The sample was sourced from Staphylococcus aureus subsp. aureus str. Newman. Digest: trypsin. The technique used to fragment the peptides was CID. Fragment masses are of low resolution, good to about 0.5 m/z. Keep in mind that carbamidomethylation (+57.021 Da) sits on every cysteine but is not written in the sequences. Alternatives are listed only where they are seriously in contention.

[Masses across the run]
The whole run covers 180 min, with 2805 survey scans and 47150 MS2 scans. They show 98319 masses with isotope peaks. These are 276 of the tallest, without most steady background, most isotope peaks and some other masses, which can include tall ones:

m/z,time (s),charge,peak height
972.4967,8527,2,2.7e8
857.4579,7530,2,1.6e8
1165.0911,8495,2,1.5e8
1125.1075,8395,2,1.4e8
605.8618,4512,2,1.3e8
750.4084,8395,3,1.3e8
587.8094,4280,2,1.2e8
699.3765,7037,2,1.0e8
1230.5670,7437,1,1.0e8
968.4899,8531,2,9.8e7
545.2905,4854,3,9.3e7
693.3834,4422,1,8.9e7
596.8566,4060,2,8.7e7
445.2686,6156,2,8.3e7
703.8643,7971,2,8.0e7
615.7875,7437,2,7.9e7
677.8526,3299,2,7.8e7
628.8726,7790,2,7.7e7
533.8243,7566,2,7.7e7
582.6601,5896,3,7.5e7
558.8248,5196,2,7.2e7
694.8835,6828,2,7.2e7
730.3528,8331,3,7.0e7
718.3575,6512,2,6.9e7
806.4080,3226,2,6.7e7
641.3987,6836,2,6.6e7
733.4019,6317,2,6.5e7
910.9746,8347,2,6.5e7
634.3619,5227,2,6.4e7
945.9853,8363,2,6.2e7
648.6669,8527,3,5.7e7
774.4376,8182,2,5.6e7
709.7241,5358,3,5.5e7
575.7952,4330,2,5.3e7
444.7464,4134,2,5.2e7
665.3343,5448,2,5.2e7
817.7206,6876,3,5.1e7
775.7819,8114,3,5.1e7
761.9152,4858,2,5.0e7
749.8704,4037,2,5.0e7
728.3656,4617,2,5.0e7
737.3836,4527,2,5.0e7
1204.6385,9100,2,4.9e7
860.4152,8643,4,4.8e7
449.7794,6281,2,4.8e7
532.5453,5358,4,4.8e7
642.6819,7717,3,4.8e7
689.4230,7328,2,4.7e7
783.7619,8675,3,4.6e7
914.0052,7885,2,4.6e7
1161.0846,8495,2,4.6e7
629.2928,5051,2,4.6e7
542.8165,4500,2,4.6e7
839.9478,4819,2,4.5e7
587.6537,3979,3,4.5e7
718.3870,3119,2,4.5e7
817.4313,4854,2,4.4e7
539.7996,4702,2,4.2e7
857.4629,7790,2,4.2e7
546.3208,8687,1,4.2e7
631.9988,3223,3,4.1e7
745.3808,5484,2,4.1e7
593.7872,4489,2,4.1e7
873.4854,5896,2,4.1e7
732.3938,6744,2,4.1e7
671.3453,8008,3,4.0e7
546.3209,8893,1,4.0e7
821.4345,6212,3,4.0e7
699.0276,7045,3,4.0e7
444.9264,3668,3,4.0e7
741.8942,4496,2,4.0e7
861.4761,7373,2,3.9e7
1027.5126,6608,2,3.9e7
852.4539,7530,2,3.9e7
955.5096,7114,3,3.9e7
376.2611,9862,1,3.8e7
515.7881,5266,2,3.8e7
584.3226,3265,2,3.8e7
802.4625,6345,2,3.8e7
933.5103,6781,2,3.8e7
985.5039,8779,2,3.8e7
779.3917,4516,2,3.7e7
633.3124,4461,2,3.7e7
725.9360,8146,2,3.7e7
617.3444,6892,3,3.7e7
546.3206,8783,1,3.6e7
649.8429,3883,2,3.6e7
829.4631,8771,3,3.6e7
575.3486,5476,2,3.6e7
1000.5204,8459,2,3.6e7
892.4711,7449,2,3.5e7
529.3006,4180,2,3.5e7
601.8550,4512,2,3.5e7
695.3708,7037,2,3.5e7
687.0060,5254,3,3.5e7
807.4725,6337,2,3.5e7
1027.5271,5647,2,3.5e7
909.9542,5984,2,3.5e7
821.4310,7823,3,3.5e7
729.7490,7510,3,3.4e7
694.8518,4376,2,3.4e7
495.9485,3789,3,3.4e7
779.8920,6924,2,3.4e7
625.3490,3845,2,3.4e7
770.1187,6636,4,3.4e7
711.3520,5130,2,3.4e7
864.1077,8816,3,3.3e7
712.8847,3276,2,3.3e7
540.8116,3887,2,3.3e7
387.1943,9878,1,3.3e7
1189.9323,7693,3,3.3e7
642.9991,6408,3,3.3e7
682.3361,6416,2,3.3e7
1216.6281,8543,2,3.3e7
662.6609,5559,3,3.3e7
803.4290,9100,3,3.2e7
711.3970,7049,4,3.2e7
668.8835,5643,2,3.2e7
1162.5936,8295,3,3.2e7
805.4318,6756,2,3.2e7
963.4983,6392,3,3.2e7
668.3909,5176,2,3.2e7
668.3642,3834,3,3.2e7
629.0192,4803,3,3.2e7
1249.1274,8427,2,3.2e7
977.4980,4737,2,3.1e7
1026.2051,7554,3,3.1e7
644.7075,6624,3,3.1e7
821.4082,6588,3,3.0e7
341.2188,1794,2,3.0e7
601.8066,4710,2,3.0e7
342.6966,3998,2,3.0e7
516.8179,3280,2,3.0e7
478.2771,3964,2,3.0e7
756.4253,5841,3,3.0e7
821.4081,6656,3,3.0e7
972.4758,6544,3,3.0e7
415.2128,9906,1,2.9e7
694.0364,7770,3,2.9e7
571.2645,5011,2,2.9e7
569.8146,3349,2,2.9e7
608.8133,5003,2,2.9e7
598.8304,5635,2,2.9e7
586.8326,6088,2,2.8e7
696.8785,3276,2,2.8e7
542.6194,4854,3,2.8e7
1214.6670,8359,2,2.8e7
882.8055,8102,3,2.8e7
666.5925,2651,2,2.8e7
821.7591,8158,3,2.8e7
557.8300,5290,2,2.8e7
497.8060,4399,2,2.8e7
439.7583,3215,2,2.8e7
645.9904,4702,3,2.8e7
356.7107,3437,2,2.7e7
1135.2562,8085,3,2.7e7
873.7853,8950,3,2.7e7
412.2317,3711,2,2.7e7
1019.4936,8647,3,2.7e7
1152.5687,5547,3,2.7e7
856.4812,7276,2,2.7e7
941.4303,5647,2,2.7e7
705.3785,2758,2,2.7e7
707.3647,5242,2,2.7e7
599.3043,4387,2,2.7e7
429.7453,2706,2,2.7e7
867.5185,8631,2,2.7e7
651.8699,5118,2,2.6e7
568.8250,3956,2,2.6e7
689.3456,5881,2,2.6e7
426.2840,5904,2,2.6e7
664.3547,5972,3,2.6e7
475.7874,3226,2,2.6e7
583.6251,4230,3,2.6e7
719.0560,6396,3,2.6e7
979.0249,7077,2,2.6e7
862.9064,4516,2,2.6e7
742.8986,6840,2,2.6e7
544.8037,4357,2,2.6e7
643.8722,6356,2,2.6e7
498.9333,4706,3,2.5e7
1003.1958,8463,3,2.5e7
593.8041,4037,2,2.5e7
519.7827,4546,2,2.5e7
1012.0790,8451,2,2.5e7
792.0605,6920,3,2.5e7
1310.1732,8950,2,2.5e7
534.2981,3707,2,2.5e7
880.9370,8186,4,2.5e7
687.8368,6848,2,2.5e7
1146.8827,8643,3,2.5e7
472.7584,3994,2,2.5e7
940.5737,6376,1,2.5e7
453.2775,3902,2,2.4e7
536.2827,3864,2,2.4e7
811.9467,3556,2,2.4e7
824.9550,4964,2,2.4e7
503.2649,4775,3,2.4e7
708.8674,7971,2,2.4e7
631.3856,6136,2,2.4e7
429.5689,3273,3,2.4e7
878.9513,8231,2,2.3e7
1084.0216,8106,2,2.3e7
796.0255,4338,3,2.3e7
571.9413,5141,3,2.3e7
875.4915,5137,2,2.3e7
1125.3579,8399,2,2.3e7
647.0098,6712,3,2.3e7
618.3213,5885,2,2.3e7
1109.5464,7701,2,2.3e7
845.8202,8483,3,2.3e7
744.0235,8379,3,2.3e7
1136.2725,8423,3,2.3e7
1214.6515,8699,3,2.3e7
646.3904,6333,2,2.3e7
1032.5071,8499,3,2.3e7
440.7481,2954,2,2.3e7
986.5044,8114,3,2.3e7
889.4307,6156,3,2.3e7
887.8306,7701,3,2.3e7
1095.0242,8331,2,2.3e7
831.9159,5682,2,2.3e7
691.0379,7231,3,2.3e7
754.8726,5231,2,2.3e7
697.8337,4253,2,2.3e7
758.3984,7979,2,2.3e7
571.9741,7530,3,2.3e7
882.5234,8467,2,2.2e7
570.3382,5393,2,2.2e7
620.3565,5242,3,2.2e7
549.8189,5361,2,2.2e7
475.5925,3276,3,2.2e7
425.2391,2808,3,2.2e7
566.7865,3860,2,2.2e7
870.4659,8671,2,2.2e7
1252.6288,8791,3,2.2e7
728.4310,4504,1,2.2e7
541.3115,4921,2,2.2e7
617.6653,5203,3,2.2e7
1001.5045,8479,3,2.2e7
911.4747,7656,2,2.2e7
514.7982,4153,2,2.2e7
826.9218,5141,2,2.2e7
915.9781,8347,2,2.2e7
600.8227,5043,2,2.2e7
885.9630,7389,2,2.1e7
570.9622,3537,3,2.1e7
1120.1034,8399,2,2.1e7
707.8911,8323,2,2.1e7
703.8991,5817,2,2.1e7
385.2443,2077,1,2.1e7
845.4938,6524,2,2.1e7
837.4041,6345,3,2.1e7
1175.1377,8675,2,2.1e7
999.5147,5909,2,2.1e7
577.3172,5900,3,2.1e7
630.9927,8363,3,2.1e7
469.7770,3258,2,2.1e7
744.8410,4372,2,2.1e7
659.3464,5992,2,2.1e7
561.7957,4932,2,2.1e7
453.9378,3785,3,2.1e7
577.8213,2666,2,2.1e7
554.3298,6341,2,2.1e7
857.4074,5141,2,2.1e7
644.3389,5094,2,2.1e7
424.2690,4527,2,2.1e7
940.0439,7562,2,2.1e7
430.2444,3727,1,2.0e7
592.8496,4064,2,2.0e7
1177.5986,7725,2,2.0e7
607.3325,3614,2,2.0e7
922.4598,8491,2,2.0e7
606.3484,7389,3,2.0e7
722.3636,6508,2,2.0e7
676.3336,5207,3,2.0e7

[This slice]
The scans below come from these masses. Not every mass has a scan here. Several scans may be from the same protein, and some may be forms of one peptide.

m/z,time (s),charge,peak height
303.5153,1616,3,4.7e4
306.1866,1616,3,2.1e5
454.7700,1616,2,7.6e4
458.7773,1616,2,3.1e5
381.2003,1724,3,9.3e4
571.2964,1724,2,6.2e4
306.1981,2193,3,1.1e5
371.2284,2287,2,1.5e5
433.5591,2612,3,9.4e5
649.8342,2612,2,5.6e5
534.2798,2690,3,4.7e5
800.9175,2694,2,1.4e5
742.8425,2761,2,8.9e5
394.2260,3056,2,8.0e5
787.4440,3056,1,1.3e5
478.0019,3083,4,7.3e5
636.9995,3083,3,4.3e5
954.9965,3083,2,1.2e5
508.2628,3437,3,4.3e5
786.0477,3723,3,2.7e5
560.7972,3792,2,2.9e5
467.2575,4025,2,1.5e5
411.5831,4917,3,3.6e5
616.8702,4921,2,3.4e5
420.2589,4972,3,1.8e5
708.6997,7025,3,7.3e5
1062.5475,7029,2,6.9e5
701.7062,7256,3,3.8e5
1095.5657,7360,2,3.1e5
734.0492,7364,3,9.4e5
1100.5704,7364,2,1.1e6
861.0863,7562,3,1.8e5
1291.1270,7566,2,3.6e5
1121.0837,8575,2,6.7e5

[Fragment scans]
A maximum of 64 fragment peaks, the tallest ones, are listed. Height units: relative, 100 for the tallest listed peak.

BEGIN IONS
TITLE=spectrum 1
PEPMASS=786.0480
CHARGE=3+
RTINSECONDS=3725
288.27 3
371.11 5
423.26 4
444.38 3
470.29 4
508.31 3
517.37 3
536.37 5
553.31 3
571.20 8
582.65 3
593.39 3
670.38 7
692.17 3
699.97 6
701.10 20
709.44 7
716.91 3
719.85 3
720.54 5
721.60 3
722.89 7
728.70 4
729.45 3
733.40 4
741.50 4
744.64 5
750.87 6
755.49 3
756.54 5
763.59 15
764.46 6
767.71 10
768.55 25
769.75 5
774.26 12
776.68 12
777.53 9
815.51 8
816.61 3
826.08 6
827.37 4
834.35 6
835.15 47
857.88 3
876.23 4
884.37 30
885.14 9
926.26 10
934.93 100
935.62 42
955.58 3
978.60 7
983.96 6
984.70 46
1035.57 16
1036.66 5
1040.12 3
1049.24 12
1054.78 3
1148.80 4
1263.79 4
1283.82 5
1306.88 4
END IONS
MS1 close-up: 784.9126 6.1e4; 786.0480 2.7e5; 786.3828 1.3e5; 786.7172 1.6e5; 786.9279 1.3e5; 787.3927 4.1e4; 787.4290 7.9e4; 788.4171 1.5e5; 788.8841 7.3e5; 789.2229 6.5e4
Top candidate: DGSEVTVDNPAQMPDR[Label:13C(6)15N(4)]DK[Label:13C(6)15N(2)]IDK[Label:13C(6)15N(2)] (0.90)
From: Elongation factor 4 (lepA, A6QHC7)
Identified fragments: 371.11 b4-H2O; 571.20 b6-H2O; 670.38 b7-H2O; 720.54 y12++; 768.55 y13-H2O++; 835.15 y14++; 884.37 y15++; 926.26 y16-H2O++; 934.93 y16++; 984.70 y17++; 1049.24 y18++

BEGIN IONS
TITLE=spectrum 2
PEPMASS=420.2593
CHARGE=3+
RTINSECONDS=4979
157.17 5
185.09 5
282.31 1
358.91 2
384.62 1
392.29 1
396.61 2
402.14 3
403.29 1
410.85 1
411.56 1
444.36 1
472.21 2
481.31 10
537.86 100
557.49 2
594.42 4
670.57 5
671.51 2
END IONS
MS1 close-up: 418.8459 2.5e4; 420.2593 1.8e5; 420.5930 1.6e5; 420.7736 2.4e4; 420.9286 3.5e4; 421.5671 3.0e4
Top candidate: ALIESIHLNIK[Label:13C(6)15N(2)] (0.80)
From: Uncharacterized protein (NWMN_0685, A0A0H3K7J3), if the peptide is right
Identified fragments: 157.17 a2; 185.09 b2; 358.91 y9+++; 481.31 y8++; 537.86 y9++; 594.42 y10++

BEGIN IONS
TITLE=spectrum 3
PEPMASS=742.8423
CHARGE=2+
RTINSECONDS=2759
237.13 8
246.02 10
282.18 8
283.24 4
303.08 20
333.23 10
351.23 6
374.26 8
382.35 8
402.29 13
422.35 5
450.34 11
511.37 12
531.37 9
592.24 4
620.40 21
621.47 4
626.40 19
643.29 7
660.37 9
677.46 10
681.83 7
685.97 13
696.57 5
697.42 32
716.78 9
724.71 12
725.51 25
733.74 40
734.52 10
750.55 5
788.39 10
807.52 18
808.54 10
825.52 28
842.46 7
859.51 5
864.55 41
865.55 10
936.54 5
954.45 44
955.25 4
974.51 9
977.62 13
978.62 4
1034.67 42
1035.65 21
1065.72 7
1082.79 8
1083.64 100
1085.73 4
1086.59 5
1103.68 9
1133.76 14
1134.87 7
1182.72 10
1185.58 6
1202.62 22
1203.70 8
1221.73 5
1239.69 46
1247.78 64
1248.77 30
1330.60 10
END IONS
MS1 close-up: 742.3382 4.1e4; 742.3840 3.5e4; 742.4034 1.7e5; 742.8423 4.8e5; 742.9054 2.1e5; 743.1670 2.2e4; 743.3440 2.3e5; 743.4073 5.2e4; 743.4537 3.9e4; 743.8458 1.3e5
Top candidate: NMGVEEQADEVQK[Label:13C(6)15N(2)] (0.99)
From: Inosine-5'-monophosphate dehydrogenase (guaB, P65169)
Identified fragments: 246.02 b2; 283.24 y2; 303.08 b3; 374.26 a4; 382.35 y3; 402.29 b4; 511.37 y4; 531.37 b5; 620.40 y11++; 626.40 y5; 643.29 b6-NH3; 660.37 b6; 685.97 y12++; 697.42 y6; 733.74 p-H2O++; 788.39 b7; 807.52 y7-H2O; 808.54 y7-H2O iso1; 825.52 y7; 842.46 b8-NH3; 859.51 b8; 936.54 y8-H2O; 954.45 y8; 974.51 b9; 1065.72 y9-H2O; 1083.64 y9; 1086.59 b10-NH3; 1182.72 y10; 1185.58 b11-NH3; 1202.62 b11; 1203.70 b11 iso1; 1221.73 y11-H2O; 1239.69 y11; 1330.60 b12

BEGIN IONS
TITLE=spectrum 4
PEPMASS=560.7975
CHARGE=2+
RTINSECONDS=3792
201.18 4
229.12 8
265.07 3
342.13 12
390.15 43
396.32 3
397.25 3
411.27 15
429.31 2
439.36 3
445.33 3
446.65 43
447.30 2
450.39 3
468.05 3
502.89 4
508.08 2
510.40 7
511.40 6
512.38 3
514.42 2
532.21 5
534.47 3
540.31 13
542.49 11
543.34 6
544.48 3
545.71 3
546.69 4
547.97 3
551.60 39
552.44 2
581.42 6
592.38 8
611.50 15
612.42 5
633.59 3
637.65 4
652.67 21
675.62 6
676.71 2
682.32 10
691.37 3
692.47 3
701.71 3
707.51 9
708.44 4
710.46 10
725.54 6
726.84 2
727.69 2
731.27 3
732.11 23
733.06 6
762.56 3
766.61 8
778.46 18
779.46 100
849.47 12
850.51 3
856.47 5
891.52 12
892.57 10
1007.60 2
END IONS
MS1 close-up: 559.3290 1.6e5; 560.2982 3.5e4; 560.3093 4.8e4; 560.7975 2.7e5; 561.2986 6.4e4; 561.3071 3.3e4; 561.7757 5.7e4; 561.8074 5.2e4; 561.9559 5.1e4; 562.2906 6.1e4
Top candidate: IDLPAAEPER[Label:13C(6)15N(4)] (0.99)
From: Elongation factor 4 (lepA, A6QHC7)
Identified fragments: 201.18 a2; 229.12 b2; 342.13 b3 or y6++; 390.15 y7++; 411.27 y3; 439.36 b4; 446.65 y8++; 510.40 b5; 540.31 y4; 551.60 p-H2O++; 581.42 b6; 611.50 y5; 612.42 y5 iso1; 682.32 y6; 710.46 b7; 779.46 y7; 892.57 y8; 1007.60 y9

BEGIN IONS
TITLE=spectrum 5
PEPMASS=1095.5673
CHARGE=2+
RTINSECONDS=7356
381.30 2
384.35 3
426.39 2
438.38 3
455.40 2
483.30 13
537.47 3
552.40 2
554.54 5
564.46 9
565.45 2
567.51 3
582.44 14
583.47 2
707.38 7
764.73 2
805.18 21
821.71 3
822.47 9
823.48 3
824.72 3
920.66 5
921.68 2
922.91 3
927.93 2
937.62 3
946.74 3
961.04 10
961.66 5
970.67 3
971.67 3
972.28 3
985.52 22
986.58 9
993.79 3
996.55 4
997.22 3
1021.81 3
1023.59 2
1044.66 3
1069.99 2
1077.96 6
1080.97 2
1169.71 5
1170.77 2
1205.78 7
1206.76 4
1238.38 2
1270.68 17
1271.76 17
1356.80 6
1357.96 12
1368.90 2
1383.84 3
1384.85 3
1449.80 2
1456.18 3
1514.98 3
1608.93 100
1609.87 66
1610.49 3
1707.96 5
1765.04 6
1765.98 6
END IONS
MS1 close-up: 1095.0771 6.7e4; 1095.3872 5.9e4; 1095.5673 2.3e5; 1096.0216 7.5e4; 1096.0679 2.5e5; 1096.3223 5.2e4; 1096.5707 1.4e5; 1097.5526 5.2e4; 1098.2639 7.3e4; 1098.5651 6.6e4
Top candidate: VVAGVGVPQITAIYDCATEAR (0.99)
From: Inosine-5'-monophosphate dehydrogenase (guaB, P65169)
Identified fragments: 426.39 b5; 455.40 a6; 483.30 b6; 554.54 a7; 564.46 b7-H2O; 582.44 b7; 583.47 b7 iso1; 707.38 y6; 805.18 y14++; 822.47 y7; 823.48 y7 iso1; 920.66 b10; 921.68 b10 iso1; 961.04 y18++; 985.52 y8; 986.58 y8 iso1; 993.79 a11; 996.55 y19++; 1021.81 b11; 1169.71 y10; 1170.77 y10 iso1; 1205.78 b13; 1206.76 b13 iso1; 1270.68 y11; 1271.76 y11 iso1; 1368.90 b14; 1383.84 y12; 1384.85 y12 iso1; 1608.93 y14; 1609.87 y14 iso1; 1707.96 y15; 1765.04 y16; 1765.98 y16 iso1

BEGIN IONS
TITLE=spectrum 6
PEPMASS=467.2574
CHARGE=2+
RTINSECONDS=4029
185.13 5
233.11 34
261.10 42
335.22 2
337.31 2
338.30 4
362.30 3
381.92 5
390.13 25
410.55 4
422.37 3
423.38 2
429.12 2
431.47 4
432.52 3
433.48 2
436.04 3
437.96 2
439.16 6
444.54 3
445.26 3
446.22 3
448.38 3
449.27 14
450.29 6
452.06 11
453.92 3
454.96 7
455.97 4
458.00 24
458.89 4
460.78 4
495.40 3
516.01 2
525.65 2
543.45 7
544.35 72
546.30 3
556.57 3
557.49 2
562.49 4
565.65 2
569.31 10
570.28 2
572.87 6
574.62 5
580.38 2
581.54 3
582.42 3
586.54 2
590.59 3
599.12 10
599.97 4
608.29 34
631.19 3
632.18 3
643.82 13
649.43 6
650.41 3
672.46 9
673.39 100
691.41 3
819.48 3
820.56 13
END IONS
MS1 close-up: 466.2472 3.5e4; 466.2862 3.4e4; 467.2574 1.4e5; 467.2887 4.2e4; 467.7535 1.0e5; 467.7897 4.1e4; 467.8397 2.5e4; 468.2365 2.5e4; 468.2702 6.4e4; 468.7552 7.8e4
Top candidate: IFEPYVR[Label:13C(6)15N(4)] (0.98)
From: Elongation factor 4 (lepA, A6QHC7)
Identified fragments: 185.13 y1; 233.11 a2; 261.10 b2; 362.30 a3; 390.13 b3; 458.00 p-H2O++; 544.35 y4; 673.39 y5; 820.56 y6

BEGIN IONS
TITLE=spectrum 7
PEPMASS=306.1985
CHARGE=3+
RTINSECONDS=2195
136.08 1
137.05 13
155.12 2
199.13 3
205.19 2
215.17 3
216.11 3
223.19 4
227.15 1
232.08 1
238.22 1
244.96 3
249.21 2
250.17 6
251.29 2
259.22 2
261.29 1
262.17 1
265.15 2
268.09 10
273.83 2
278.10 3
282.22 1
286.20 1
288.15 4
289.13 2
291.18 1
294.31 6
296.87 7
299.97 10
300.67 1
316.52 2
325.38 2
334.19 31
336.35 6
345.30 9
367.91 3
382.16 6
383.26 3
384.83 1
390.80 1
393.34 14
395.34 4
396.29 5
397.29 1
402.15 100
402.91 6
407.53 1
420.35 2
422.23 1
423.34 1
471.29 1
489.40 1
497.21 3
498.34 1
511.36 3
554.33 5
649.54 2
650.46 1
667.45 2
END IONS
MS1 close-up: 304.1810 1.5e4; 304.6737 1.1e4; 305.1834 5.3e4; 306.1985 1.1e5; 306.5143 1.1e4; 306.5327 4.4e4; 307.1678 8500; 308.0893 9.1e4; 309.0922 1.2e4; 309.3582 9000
Top candidate: LK[Label:13C(6)15N(2)]LGDNIK[Label:13C(6)15N(2)] (0.99)
From: Uncharacterized protein (NWMN_0685, A0A0H3K7J3)
Identified fragments: 137.05 y1-H2O; 155.12 y1; 268.09 y2 or b5++; 334.19 y6++; 345.30 b3-H2O; 382.16 y3; 393.34 y7-H2O++; 402.15 y7++; 420.35 b4; 497.21 y4; 498.34 y4 iso1; 554.33 y5; 667.45 y6

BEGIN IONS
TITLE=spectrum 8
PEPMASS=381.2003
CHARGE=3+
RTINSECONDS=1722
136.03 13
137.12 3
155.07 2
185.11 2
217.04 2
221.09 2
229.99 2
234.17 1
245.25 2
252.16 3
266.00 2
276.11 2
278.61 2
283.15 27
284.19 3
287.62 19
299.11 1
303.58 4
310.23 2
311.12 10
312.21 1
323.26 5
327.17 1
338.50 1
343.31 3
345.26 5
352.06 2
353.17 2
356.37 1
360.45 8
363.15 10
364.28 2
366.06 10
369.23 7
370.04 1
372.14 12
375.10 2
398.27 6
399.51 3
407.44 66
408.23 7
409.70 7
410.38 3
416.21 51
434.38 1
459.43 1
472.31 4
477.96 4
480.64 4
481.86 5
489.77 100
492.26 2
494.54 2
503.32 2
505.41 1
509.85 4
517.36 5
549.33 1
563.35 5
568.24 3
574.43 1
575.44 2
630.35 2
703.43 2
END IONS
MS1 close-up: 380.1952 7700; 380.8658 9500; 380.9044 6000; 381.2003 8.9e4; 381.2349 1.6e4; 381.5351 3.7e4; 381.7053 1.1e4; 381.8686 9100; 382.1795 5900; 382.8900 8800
Top candidate: YFQEDK[Label:13C(6)15N(2)]APK[Label:13C(6)15N(2)] (0.99)
From: Inosine-5'-monophosphate dehydrogenase (guaB, P65169)
Identified fragments: 136.03 Y immonium; 155.07 y1; 252.16 y2; 283.15 a2; 287.62 y5++; 311.12 b2; 323.26 y3; 407.44 y7-H2O++; 410.38 b6++; 416.21 y7++; 489.77 y8++; 568.24 b4

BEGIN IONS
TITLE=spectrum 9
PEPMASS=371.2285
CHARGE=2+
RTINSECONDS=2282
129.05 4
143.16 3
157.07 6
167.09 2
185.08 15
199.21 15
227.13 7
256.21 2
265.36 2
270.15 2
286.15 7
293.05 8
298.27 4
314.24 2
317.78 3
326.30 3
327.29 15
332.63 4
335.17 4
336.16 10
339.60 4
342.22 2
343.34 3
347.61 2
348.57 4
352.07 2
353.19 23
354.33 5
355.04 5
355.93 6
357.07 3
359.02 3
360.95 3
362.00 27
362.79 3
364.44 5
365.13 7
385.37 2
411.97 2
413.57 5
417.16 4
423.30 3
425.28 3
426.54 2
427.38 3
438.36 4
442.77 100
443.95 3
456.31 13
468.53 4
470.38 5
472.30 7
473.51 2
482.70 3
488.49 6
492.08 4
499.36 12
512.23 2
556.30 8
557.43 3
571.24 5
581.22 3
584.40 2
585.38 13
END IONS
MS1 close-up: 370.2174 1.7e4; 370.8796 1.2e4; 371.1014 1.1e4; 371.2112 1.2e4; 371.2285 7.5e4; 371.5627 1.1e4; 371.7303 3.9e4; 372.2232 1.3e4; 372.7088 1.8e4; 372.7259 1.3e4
Top candidate: GVISSIR[Label:13C(6)15N(4)] (0.99)
From: Elongation factor 4 (lepA, A6QHC7)
Identified fragments: 129.05 a2; 157.07 b2; 185.08 y1; 270.15 b3; 298.27 y2; 362.00 p-H2O++; 385.37 y3; 472.30 y4; 585.38 y5

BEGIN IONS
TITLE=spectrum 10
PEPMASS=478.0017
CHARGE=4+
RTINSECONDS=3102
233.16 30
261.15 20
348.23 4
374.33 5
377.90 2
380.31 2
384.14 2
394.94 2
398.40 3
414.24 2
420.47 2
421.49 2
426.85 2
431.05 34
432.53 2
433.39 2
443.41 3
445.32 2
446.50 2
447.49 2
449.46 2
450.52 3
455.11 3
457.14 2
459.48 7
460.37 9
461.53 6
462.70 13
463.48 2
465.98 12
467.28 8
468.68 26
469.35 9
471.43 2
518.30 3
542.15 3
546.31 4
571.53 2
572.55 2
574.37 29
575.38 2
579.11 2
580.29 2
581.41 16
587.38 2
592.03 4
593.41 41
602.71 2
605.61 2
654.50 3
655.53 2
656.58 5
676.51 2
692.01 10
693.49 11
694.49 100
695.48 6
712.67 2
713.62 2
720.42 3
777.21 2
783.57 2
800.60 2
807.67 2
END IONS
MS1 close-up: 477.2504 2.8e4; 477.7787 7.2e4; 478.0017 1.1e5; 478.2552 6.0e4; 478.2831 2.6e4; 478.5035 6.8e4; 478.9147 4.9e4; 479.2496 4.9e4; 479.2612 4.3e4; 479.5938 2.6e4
Top candidate: MGPAGLAESHPHNIQITK[Label:13C(6)15N(2)] (0.95)
From: Inosine-5'-monophosphate dehydrogenase (guaB, P65169)
Identified fragments: 414.24 b5; 574.37 y16+++; 592.03 y10++; 593.41 b12++ or y17+++; 656.58 y11++; 692.01 y12++

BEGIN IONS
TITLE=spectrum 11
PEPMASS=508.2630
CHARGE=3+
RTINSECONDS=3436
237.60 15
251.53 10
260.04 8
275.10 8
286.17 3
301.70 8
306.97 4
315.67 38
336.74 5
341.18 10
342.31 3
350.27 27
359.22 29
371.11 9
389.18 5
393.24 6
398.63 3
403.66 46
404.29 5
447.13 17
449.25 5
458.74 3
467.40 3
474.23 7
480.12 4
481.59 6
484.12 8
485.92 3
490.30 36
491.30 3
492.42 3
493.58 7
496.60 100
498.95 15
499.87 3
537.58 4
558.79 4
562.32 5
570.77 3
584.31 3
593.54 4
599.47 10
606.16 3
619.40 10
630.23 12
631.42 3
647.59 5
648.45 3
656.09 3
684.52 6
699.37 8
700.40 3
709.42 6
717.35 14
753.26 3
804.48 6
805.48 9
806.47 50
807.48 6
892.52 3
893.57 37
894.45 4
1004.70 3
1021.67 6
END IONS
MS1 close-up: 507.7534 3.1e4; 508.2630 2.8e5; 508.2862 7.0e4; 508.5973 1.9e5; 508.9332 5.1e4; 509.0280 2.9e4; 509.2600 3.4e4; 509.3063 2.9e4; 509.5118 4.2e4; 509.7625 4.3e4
Top candidate: HHNIQSPFLYMK[Label:13C(6)15N(2)] (0.99)
From: Uncharacterized protein (NWMN_0685, A0A0H3K7J3)
Identified fragments: 251.53 b4++; 275.10 b2; 286.17 y2; 315.67 b5++; 350.27 b6-H2O++; 359.22 b6++; 371.11 b3-H2O; 389.18 b3; 403.66 y6++; 447.13 y7++; 449.25 y3; 562.32 y4; 619.40 b10++; 630.23 b5; 631.42 b5 iso1; 699.37 b6-H2O; 700.40 b6-H2O iso1; 709.42 y5; 717.35 b6; 806.47 y6; 807.48 y6 iso1; 893.57 y7; 894.45 y7 iso1; 1021.67 y8

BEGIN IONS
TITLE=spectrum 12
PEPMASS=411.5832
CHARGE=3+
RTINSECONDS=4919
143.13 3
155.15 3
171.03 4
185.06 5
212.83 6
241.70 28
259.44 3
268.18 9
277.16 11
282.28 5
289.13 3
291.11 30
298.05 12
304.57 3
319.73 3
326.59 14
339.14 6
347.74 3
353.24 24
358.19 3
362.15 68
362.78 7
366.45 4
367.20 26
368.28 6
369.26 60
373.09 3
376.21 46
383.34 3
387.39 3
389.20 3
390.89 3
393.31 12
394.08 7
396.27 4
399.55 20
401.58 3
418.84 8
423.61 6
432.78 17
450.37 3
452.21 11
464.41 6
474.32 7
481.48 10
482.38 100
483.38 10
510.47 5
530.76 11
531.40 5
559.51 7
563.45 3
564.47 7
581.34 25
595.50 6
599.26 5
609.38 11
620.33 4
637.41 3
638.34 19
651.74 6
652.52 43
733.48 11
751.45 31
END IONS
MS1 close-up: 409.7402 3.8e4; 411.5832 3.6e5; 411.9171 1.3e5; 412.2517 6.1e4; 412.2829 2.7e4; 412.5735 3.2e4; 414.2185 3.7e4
Top candidate: DGR[Label:13C(6)15N(4)]LEGLITIK[Label:13C(6)15N(2)] (0.99)
From: Inosine-5'-monophosphate dehydrogenase (guaB, P65169)
Identified fragments: 155.15 y1; 241.70 y4++; 268.18 y2; 291.11 b5++; 298.05 y5++; 319.73 b6++; 326.59 y6++; 339.14 b3; 367.20 b7-H2O++; 369.26 y3; 376.21 b7++; 432.78 b8++; 452.21 b4; 464.41 y4-H2O; 482.38 y4; 530.76 y9++ or b10-H2O++; 559.51 y10++; 581.34 b5; 595.50 y5; 620.33 b6-H2O; 638.34 b6; 652.52 y6; 751.45 b7

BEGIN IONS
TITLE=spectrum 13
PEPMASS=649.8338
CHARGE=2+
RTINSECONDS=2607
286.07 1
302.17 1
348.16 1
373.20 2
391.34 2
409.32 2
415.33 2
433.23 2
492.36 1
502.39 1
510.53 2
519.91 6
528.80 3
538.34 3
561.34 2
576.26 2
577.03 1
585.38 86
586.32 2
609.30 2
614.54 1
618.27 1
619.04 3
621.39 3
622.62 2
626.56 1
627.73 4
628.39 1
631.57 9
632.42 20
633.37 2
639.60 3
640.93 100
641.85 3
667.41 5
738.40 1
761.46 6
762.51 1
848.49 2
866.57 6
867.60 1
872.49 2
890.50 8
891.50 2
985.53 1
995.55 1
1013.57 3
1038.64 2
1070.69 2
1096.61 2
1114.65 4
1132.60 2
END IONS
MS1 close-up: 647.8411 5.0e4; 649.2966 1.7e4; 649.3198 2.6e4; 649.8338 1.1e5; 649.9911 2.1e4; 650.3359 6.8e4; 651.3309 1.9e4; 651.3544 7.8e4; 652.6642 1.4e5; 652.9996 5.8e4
Top candidate: ELR[Label:13C(6)15N(4)]EEAQFTR[Label:13C(6)15N(4)] (0.99)
From: Inosine-5'-monophosphate dehydrogenase (guaB, P65169)
Identified fragments: 433.23 y3; 519.91 y8-H2O++; 528.80 y8++; 538.34 b4; 561.34 y4; 585.38 y9++; 632.42 y5; 633.37 y5 iso1; 640.93 p-H2O++; 667.41 b5; 761.46 y6; 762.51 y6 iso1; 848.49 b7-H2O; 866.57 b7; 867.60 b7 iso1; 890.50 y7; 891.50 y7 iso1; 1013.57 b8; 1038.64 y8-H2O; 1114.65 b9

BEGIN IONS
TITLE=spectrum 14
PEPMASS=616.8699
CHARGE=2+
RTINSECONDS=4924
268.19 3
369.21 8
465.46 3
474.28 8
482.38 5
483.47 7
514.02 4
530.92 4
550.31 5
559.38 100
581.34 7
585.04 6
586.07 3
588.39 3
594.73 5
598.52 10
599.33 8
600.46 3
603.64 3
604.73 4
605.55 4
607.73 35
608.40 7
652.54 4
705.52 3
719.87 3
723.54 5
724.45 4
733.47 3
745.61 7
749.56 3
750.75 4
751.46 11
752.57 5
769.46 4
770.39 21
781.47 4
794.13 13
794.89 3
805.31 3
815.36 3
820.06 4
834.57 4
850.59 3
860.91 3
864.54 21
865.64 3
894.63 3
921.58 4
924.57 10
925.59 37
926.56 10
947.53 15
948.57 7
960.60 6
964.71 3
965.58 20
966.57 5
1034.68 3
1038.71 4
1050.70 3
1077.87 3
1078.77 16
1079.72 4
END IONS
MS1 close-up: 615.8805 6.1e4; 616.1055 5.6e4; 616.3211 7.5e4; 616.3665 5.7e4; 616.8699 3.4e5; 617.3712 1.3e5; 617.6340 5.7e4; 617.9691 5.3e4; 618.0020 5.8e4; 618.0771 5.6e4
The same neutral mass as scan 12, at another charge and at about the same time. Shared peaks include scan 12's b5, b7, y2, y3, y4, y6 and y10++.
Top candidate: DGR[Label:13C(6)15N(4)]LEGLITIK[Label:13C(6)15N(2)] (0.99)
From: Inosine-5'-monophosphate dehydrogenase (guaB, P65169)
Identified fragments: 268.19 y2; 369.21 y3; 482.38 y4; 559.38 y10++; 581.34 b5; 607.73 p-H2O++; 652.54 y6; 733.47 b7-H2O; 751.46 b7; 752.57 b7 iso1; 781.47 y7; 864.54 b8; 865.64 b8 iso1; 894.63 y8; 947.53 b9-H2O; 965.58 b9; 966.57 b9 iso1; 1050.70 a10; 1078.77 b10; 1079.72 b10 iso1

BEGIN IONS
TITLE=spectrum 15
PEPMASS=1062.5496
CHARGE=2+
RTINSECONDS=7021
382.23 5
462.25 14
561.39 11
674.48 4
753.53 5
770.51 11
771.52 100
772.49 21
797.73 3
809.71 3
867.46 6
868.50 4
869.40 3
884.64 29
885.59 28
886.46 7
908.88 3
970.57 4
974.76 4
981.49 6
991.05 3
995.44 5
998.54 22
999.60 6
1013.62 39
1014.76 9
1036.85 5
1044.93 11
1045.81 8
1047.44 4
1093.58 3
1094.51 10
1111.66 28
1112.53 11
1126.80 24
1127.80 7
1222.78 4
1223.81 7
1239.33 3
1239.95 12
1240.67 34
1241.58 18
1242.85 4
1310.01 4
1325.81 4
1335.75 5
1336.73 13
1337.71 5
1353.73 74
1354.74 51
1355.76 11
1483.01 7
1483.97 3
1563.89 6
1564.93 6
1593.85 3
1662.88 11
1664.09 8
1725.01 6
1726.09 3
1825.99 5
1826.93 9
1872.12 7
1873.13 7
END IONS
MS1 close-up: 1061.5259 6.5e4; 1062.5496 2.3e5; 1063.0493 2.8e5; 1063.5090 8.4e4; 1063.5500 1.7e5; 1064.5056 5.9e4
Top candidate: HDFNQQDLIEIPIVYGSK[Label:13C(6)15N(2)] (0.99)
From: Uncharacterized protein (NWMN_0685, A0A0H3K7J3)
Identified fragments: 382.23 b3-H2O; 462.25 y4; 561.39 y5; 674.48 y6; 770.51 b6; 771.52 y7; 772.49 y7 iso1; 867.46 b7-H2O; 884.64 y8; 970.57 a8; 981.49 b8-NH3; 998.54 b8; 999.60 b8 iso1; 1013.62 y9; 1014.76 y9 iso1; 1093.58 b9-H2O; 1094.51 b9-NH3; 1111.66 b9; 1112.53 b9 iso1; 1126.80 y10; 1127.80 y10 iso1; 1239.95 y11; 1240.67 b10; 1241.58 b10 iso1; 1325.81 a11; 1335.75 b11-H2O; 1336.73 b11-NH3; 1337.71 b11-NH3 iso1; 1353.73 b11; 1483.01 y13; 1483.97 y13 iso1; 1563.89 b13; 1564.93 b13 iso1; 1662.88 b14; 1725.01 y15; 1726.09 y15 iso1; 1825.99 b15; 1872.12 y16; 1873.13 y16 iso1

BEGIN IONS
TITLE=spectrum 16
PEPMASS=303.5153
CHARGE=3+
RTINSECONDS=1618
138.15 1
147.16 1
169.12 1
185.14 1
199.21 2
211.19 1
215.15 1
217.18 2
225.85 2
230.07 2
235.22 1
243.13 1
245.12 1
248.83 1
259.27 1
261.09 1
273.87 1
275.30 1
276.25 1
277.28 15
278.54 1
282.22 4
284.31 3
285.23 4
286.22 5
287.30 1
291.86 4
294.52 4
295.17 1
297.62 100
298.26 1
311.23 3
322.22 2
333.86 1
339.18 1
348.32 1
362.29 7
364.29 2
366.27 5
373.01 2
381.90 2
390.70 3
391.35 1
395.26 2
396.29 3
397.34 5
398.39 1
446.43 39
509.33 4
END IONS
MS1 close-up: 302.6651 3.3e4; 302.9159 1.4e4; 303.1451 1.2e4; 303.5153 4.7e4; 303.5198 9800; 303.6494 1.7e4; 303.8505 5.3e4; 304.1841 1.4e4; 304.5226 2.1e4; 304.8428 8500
Top candidate: QGGLGVIHK (0.99)
From: Inosine-5'-monophosphate dehydrogenase (guaB, P65169)
Identified fragments: 277.28 y5++; 284.31 y2; 297.62 p-H2O+++; 362.29 y7++; 390.70 y8++; 397.34 y3; 398.39 y3 iso1

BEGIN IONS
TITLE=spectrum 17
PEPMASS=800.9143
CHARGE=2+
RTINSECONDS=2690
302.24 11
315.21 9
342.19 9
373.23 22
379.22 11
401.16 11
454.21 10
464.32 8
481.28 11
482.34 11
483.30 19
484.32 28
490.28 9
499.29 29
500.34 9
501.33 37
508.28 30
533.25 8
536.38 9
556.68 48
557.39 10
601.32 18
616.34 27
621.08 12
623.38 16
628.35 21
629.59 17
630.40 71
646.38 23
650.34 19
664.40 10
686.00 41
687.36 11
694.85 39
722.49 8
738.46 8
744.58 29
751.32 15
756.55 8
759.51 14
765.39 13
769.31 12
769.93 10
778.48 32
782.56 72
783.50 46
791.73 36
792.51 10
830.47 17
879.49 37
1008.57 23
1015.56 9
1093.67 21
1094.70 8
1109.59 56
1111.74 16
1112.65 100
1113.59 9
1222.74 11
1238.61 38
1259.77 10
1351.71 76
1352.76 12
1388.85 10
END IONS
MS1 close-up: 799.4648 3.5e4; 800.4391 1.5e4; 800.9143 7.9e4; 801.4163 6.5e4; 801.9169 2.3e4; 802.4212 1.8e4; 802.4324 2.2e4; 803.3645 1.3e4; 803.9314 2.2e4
Top candidate: VIEFPNAAK[Label:13C(6)15N(2)]DEHGR[Label:13C(6)15N(4)] (0.99)
From: Inosine-5'-monophosphate dehydrogenase (guaB, P65169)
Identified fragments: 342.19 b3; 379.22 y3; 508.28 y4; 556.68 y10++; 623.38 y5; 630.40 y11++; 694.85 y12++; 759.51 y6; 791.73 p-H2O++; 830.47 y7; 1015.56 y9; 1093.67 b10; 1094.70 b10 iso1; 1112.65 y10; 1113.59 y10 iso1; 1222.74 b11; 1259.77 y11; 1388.85 y12

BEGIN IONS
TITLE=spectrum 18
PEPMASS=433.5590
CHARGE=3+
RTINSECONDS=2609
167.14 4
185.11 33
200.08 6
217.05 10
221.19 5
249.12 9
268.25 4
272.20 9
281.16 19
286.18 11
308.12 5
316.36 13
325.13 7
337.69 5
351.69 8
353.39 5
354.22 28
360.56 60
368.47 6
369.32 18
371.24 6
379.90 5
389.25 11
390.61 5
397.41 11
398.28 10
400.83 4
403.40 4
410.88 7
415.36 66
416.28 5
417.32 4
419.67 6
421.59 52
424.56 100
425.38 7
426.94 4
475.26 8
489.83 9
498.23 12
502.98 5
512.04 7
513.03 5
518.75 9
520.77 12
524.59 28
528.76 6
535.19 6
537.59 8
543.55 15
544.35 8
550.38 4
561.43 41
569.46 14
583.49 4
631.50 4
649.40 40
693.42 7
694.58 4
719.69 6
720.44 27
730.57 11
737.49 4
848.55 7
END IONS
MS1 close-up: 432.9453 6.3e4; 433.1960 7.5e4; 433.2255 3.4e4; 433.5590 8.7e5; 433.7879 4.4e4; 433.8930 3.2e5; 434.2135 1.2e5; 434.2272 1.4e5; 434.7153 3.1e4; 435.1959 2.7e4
Top candidate: ELR[Label:13C(6)15N(4)]EEAQFTR[Label:13C(6)15N(4)] (0.99)
From: Inosine-5'-monophosphate dehydrogenase (guaB, P65169)
Identified fragments: 167.14 y1-H2O; 185.11 y1; 217.05 y3++; 268.25 y2-H2O; 281.16 y4++; 286.18 y2; 498.23 b8-H2O++; 528.76 y8++; 561.43 y4; 720.44 b6-H2O

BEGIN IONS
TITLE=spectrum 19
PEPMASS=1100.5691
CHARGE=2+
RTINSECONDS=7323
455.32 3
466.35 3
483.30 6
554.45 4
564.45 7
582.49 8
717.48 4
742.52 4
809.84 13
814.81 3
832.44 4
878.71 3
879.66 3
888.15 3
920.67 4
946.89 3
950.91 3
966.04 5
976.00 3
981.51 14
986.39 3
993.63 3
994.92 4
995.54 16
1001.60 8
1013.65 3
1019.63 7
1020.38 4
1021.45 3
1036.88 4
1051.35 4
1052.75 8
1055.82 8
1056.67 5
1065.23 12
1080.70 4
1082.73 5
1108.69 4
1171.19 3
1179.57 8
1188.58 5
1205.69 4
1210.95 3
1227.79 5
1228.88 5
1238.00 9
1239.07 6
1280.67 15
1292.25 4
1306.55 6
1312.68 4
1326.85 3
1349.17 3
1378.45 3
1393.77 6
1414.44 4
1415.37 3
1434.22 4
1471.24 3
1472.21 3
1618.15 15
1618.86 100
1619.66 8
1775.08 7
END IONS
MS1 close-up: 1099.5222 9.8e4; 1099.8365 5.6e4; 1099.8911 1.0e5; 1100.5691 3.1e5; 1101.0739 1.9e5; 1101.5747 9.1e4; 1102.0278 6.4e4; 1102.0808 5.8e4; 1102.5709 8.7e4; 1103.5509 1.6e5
Against scan 5, the neutral mass is about 10.00 Da heavier. The peaks in common include scan 5's b6, b7, b10 and b13. Moved by the same mass: scan 5's y6 to 717.48, y7 to 832.44, y8 to 995.54, y10 to 1179.57, y11 to 1280.67.
Top candidate: VVAGVGVPQITAIYDCATEAR[Label:13C(6)15N(4)] (0.99)
From: Inosine-5'-monophosphate dehydrogenase (guaB, P65169)
Identified fragments: 455.32 a6; 466.35 b6-NH3; 483.30 b6; 554.45 a7; 564.45 b7-H2O; 582.49 b7; 717.48 y6; 809.84 y14++; 832.44 y7; 888.15 y16++; 920.67 b10; 966.04 y18++; 995.54 y8; 1001.60 y19++; 1108.69 y9; 1179.57 y10; 1205.69 b13; 1280.67 y11; 1393.77 y12; 1618.86 y14; 1775.08 y16

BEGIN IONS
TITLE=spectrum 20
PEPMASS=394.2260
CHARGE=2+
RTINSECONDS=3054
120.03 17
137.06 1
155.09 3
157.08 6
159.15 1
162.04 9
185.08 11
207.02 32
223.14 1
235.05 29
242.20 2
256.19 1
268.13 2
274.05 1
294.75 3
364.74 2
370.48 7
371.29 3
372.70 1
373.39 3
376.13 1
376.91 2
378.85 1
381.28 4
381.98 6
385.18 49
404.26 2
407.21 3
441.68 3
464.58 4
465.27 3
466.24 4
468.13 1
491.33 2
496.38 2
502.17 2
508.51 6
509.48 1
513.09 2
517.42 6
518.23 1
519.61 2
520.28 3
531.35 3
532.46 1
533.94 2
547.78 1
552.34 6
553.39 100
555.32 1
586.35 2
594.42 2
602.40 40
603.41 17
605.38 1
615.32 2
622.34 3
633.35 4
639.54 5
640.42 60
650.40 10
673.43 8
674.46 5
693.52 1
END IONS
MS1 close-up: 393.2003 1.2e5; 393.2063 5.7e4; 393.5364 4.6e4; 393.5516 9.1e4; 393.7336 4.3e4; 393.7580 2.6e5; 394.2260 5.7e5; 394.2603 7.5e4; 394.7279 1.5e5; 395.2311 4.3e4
Top candidate: FSGDIIK[Label:13C(6)15N(2)] (0.98)
From: Inosine-5'-monophosphate dehydrogenase (guaB, P65169)
Identified fragments: 155.09 y1; 207.02 a2; 235.05 b2; 381.28 y3; 385.18 p-H2O++; 407.21 b4; 496.38 y4; 520.28 b5; 553.39 y5; 622.34 y6-H2O; 633.35 b6; 640.42 y6

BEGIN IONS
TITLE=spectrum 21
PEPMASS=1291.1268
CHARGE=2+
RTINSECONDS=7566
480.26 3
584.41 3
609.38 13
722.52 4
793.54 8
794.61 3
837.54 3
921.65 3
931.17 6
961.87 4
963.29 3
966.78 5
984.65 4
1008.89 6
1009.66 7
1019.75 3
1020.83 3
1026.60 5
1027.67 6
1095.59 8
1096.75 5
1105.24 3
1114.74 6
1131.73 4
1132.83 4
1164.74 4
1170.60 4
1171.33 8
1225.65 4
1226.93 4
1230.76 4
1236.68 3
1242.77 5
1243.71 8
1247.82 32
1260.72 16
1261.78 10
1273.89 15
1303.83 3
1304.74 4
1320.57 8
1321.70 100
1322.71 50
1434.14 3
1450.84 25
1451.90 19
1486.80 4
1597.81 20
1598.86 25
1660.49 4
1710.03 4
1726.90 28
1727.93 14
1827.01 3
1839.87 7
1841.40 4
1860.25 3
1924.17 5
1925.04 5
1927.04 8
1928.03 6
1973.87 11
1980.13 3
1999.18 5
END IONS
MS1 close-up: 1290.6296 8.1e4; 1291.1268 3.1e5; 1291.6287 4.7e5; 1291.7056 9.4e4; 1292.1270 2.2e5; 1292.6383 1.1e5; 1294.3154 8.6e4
Top candidate: LQLNDASLEFEPESSQALGFGYR[Label:13C(6)15N(4)] (0.99)
From: Elongation factor 4 (lepA, A6QHC7)
Identified fragments: 584.41 b5; 609.38 y5; 722.52 y6; 793.54 y7; 794.61 y7 iso1; 837.54 b8-H2O; 921.65 y8; 984.65 b9; 1095.59 y10; 1096.75 y10 iso1; 1131.73 b10; 1170.60 y21++; 1225.65 y22-H2O++; 1242.77 b11-H2O; 1243.71 b11-NH3; 1260.72 b11; 1261.78 b11 iso1; 1303.83 y12-H2O; 1304.74 y12-NH3; 1321.70 y12; 1322.71 y12 iso1; 1450.84 y13; 1451.90 y13 iso1; 1486.80 b13; 1597.81 y14; 1726.90 y15; 1727.93 y15 iso1; 1839.87 y16; 1927.04 y17; 1928.03 y17 iso1; 1980.13 y18-H2O

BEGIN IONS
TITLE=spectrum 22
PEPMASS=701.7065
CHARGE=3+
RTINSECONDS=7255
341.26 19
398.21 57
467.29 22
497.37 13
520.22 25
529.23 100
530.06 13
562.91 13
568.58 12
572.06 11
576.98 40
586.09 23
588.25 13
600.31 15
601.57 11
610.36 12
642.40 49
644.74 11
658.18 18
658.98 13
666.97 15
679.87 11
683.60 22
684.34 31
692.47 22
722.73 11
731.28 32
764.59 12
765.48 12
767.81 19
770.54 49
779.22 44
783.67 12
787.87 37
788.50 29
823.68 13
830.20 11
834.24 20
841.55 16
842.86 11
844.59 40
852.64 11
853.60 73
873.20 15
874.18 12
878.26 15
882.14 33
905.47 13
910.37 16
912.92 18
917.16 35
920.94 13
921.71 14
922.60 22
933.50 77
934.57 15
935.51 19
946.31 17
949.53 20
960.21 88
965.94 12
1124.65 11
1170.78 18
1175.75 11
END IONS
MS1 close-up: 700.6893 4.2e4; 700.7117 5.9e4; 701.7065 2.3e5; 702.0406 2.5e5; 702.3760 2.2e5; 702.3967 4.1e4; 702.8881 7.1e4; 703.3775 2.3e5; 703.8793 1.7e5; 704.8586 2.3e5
Top candidate: TAYK[Label:13C(6)15N(2)]GALQDTIYQLMGGVR[Label:13C(6)15N(4)] (0.99)
From: Inosine-5'-monophosphate dehydrogenase (guaB, P65169)
Identified fragments: 341.26 y3; 398.21 y4; 467.29 y8++; 529.23 y5; 530.06 y5 iso1; 576.98 b11-H2O++; 586.09 b11++; 600.31 b6; 642.40 y6; 731.28 b13++; 770.54 y7; 787.87 y14++ or b14++; 841.55 b8; 844.59 b15-H2O++; 853.60 b15++; 882.14 b16++; 910.37 b17++; 933.50 y8; 934.57 y8 iso1; 960.21 b18++; 965.94 y17++

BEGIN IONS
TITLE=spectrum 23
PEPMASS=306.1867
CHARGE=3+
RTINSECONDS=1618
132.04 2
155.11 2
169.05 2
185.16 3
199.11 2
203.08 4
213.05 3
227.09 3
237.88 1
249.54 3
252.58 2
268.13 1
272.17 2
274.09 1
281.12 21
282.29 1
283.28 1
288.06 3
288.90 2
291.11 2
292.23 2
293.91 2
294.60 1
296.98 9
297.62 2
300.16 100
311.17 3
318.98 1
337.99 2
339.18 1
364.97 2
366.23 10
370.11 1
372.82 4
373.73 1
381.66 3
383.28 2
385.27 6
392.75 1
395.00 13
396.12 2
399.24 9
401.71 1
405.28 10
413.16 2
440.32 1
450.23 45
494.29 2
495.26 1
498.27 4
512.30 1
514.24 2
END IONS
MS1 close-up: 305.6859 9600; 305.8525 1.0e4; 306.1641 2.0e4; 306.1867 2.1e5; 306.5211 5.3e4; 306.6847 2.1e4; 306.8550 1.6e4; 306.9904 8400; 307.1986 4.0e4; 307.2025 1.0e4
Relative to scan 16, the neutral mass is about 8.01 Da heavier. Shifted by that mass, divided by the ion's charge: that scan's y3 to 405.28, y5++ to 281.12, y7++ to 366.23, y8++ to 395.00.
Top candidate: QGGLGVIHK[Label:13C(6)15N(2)] (0.99)
From: Inosine-5'-monophosphate dehydrogenase (guaB, P65169)
Identified fragments: 281.12 y5++; 300.16 p-H2O+++; 366.23 y7++; 395.00 y8++; 405.28 y3

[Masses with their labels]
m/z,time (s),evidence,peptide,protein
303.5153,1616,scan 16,QGGLGVIHK,guaB
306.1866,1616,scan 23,QGGLGVIHK[Label:13C(6)15N(2)],guaB
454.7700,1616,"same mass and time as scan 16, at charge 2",QGGLGVIHK,guaB
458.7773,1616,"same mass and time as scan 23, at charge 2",QGGLGVIHK[Label:13C(6)15N(2)],guaB
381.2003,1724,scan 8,YFQEDK[Label:13C(6)15N(2)]APK[Label:13C(6)15N(2)],guaB
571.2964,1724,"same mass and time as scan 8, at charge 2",YFQEDK[Label:13C(6)15N(2)]APK[Label:13C(6)15N(2)],guaB
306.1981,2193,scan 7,LK[Label:13C(6)15N(2)]LGDNIK[Label:13C(6)15N(2)],Uncharacterized protein (A0A0H3K7J3)
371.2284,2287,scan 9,GVISSIR[Label:13C(6)15N(4)],lepA
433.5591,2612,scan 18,ELR[Label:13C(6)15N(4)]EEAQFTR[Label:13C(6)15N(4)],guaB
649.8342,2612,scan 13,ELR[Label:13C(6)15N(4)]EEAQFTR[Label:13C(6)15N(4)],guaB
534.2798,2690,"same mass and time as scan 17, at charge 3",VIEFPNAAK[Label:13C(6)15N(2)]DEHGR[Label:13C(6)15N(4)],guaB
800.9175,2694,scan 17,VIEFPNAAK[Label:13C(6)15N(2)]DEHGR[Label:13C(6)15N(4)],guaB
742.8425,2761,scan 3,NMGVEEQADEVQK[Label:13C(6)15N(2)],guaB
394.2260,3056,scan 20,FSGDIIK[Label:13C(6)15N(2)],guaB
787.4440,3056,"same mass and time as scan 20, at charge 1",FSGDIIK[Label:13C(6)15N(2)],guaB
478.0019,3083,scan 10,MGPAGLAESHPHNIQITK[Label:13C(6)15N(2)],guaB
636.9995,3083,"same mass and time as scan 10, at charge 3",MGPAGLAESHPHNIQITK[Label:13C(6)15N(2)],guaB
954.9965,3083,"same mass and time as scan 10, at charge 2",MGPAGLAESHPHNIQITK[Label:13C(6)15N(2)],guaB
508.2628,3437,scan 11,HHNIQSPFLYMK[Label:13C(6)15N(2)],Uncharacterized protein (A0A0H3K7J3)
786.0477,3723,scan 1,DGSEVTVDNPAQMPDR[Label:13C(6)15N(4)]DK[Label:13C(6)15N(2)]IDK[Label:13C(6)15N(2)],lepA
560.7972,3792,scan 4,IDLPAAEPER[Label:13C(6)15N(4)],lepA
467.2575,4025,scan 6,IFEPYVR[Label:13C(6)15N(4)],lepA
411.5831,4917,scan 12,DGR[Label:13C(6)15N(4)]LEGLITIK[Label:13C(6)15N(2)],guaB
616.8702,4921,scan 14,DGR[Label:13C(6)15N(4)]LEGLITIK[Label:13C(6)15N(2)],guaB
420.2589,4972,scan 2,ALIESIHLNIK[Label:13C(6)15N(2)] (uncertain),"Uncharacterized protein (A0A0H3K7J3), if the peptide is right"
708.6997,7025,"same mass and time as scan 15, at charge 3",HDFNQQDLIEIPIVYGSK[Label:13C(6)15N(2)],Uncharacterized protein (A0A0H3K7J3)
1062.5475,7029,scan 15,HDFNQQDLIEIPIVYGSK[Label:13C(6)15N(2)],Uncharacterized protein (A0A0H3K7J3)
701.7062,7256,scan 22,TAYK[Label:13C(6)15N(2)]GALQDTIYQLMGGVR[Label:13C(6)15N(4)],guaB
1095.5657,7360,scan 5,VVAGVGVPQITAIYDCATEAR,guaB
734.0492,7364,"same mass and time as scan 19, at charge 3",VVAGVGVPQITAIYDCATEAR[Label:13C(6)15N(4)],guaB
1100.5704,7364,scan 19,VVAGVGVPQITAIYDCATEAR[Label:13C(6)15N(4)],guaB
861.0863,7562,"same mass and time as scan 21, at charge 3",LQLNDASLEFEPESSQALGFGYR[Label:13C(6)15N(4)],lepA
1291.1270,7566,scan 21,LQLNDASLEFEPESSQALGFGYR[Label:13C(6)15N(4)],lepA
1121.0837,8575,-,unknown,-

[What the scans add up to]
- Scans 1, 4, 6, 9 and 21: 5 peptides of Elongation factor 4 (lepA, A6QHC7). These scans cover residues 142-151, 214-220, 326-348 and 387-414 of its 607 residues.
- Scans 3, 5, 8, 10, 12, 13, 14, 16, 17, 18, 19, 20, 22 and 23: 10 peptides of Inosine-5'-monophosphate dehydrogenase (guaB, P65169). These scans cover residues 66-87, 191-201, 206-219, 311-331, 345-351, 404-412, 423-441 and 454-481 of its 488 residues.
- Scans 7, 11 and 15: 3 peptides of Uncharacterized protein (NWMN_0685, A0A0H3K7J3). These scans cover residues 64-75, 87-104 and 209-216 of its 236 residues. Scan 2 may belong here too.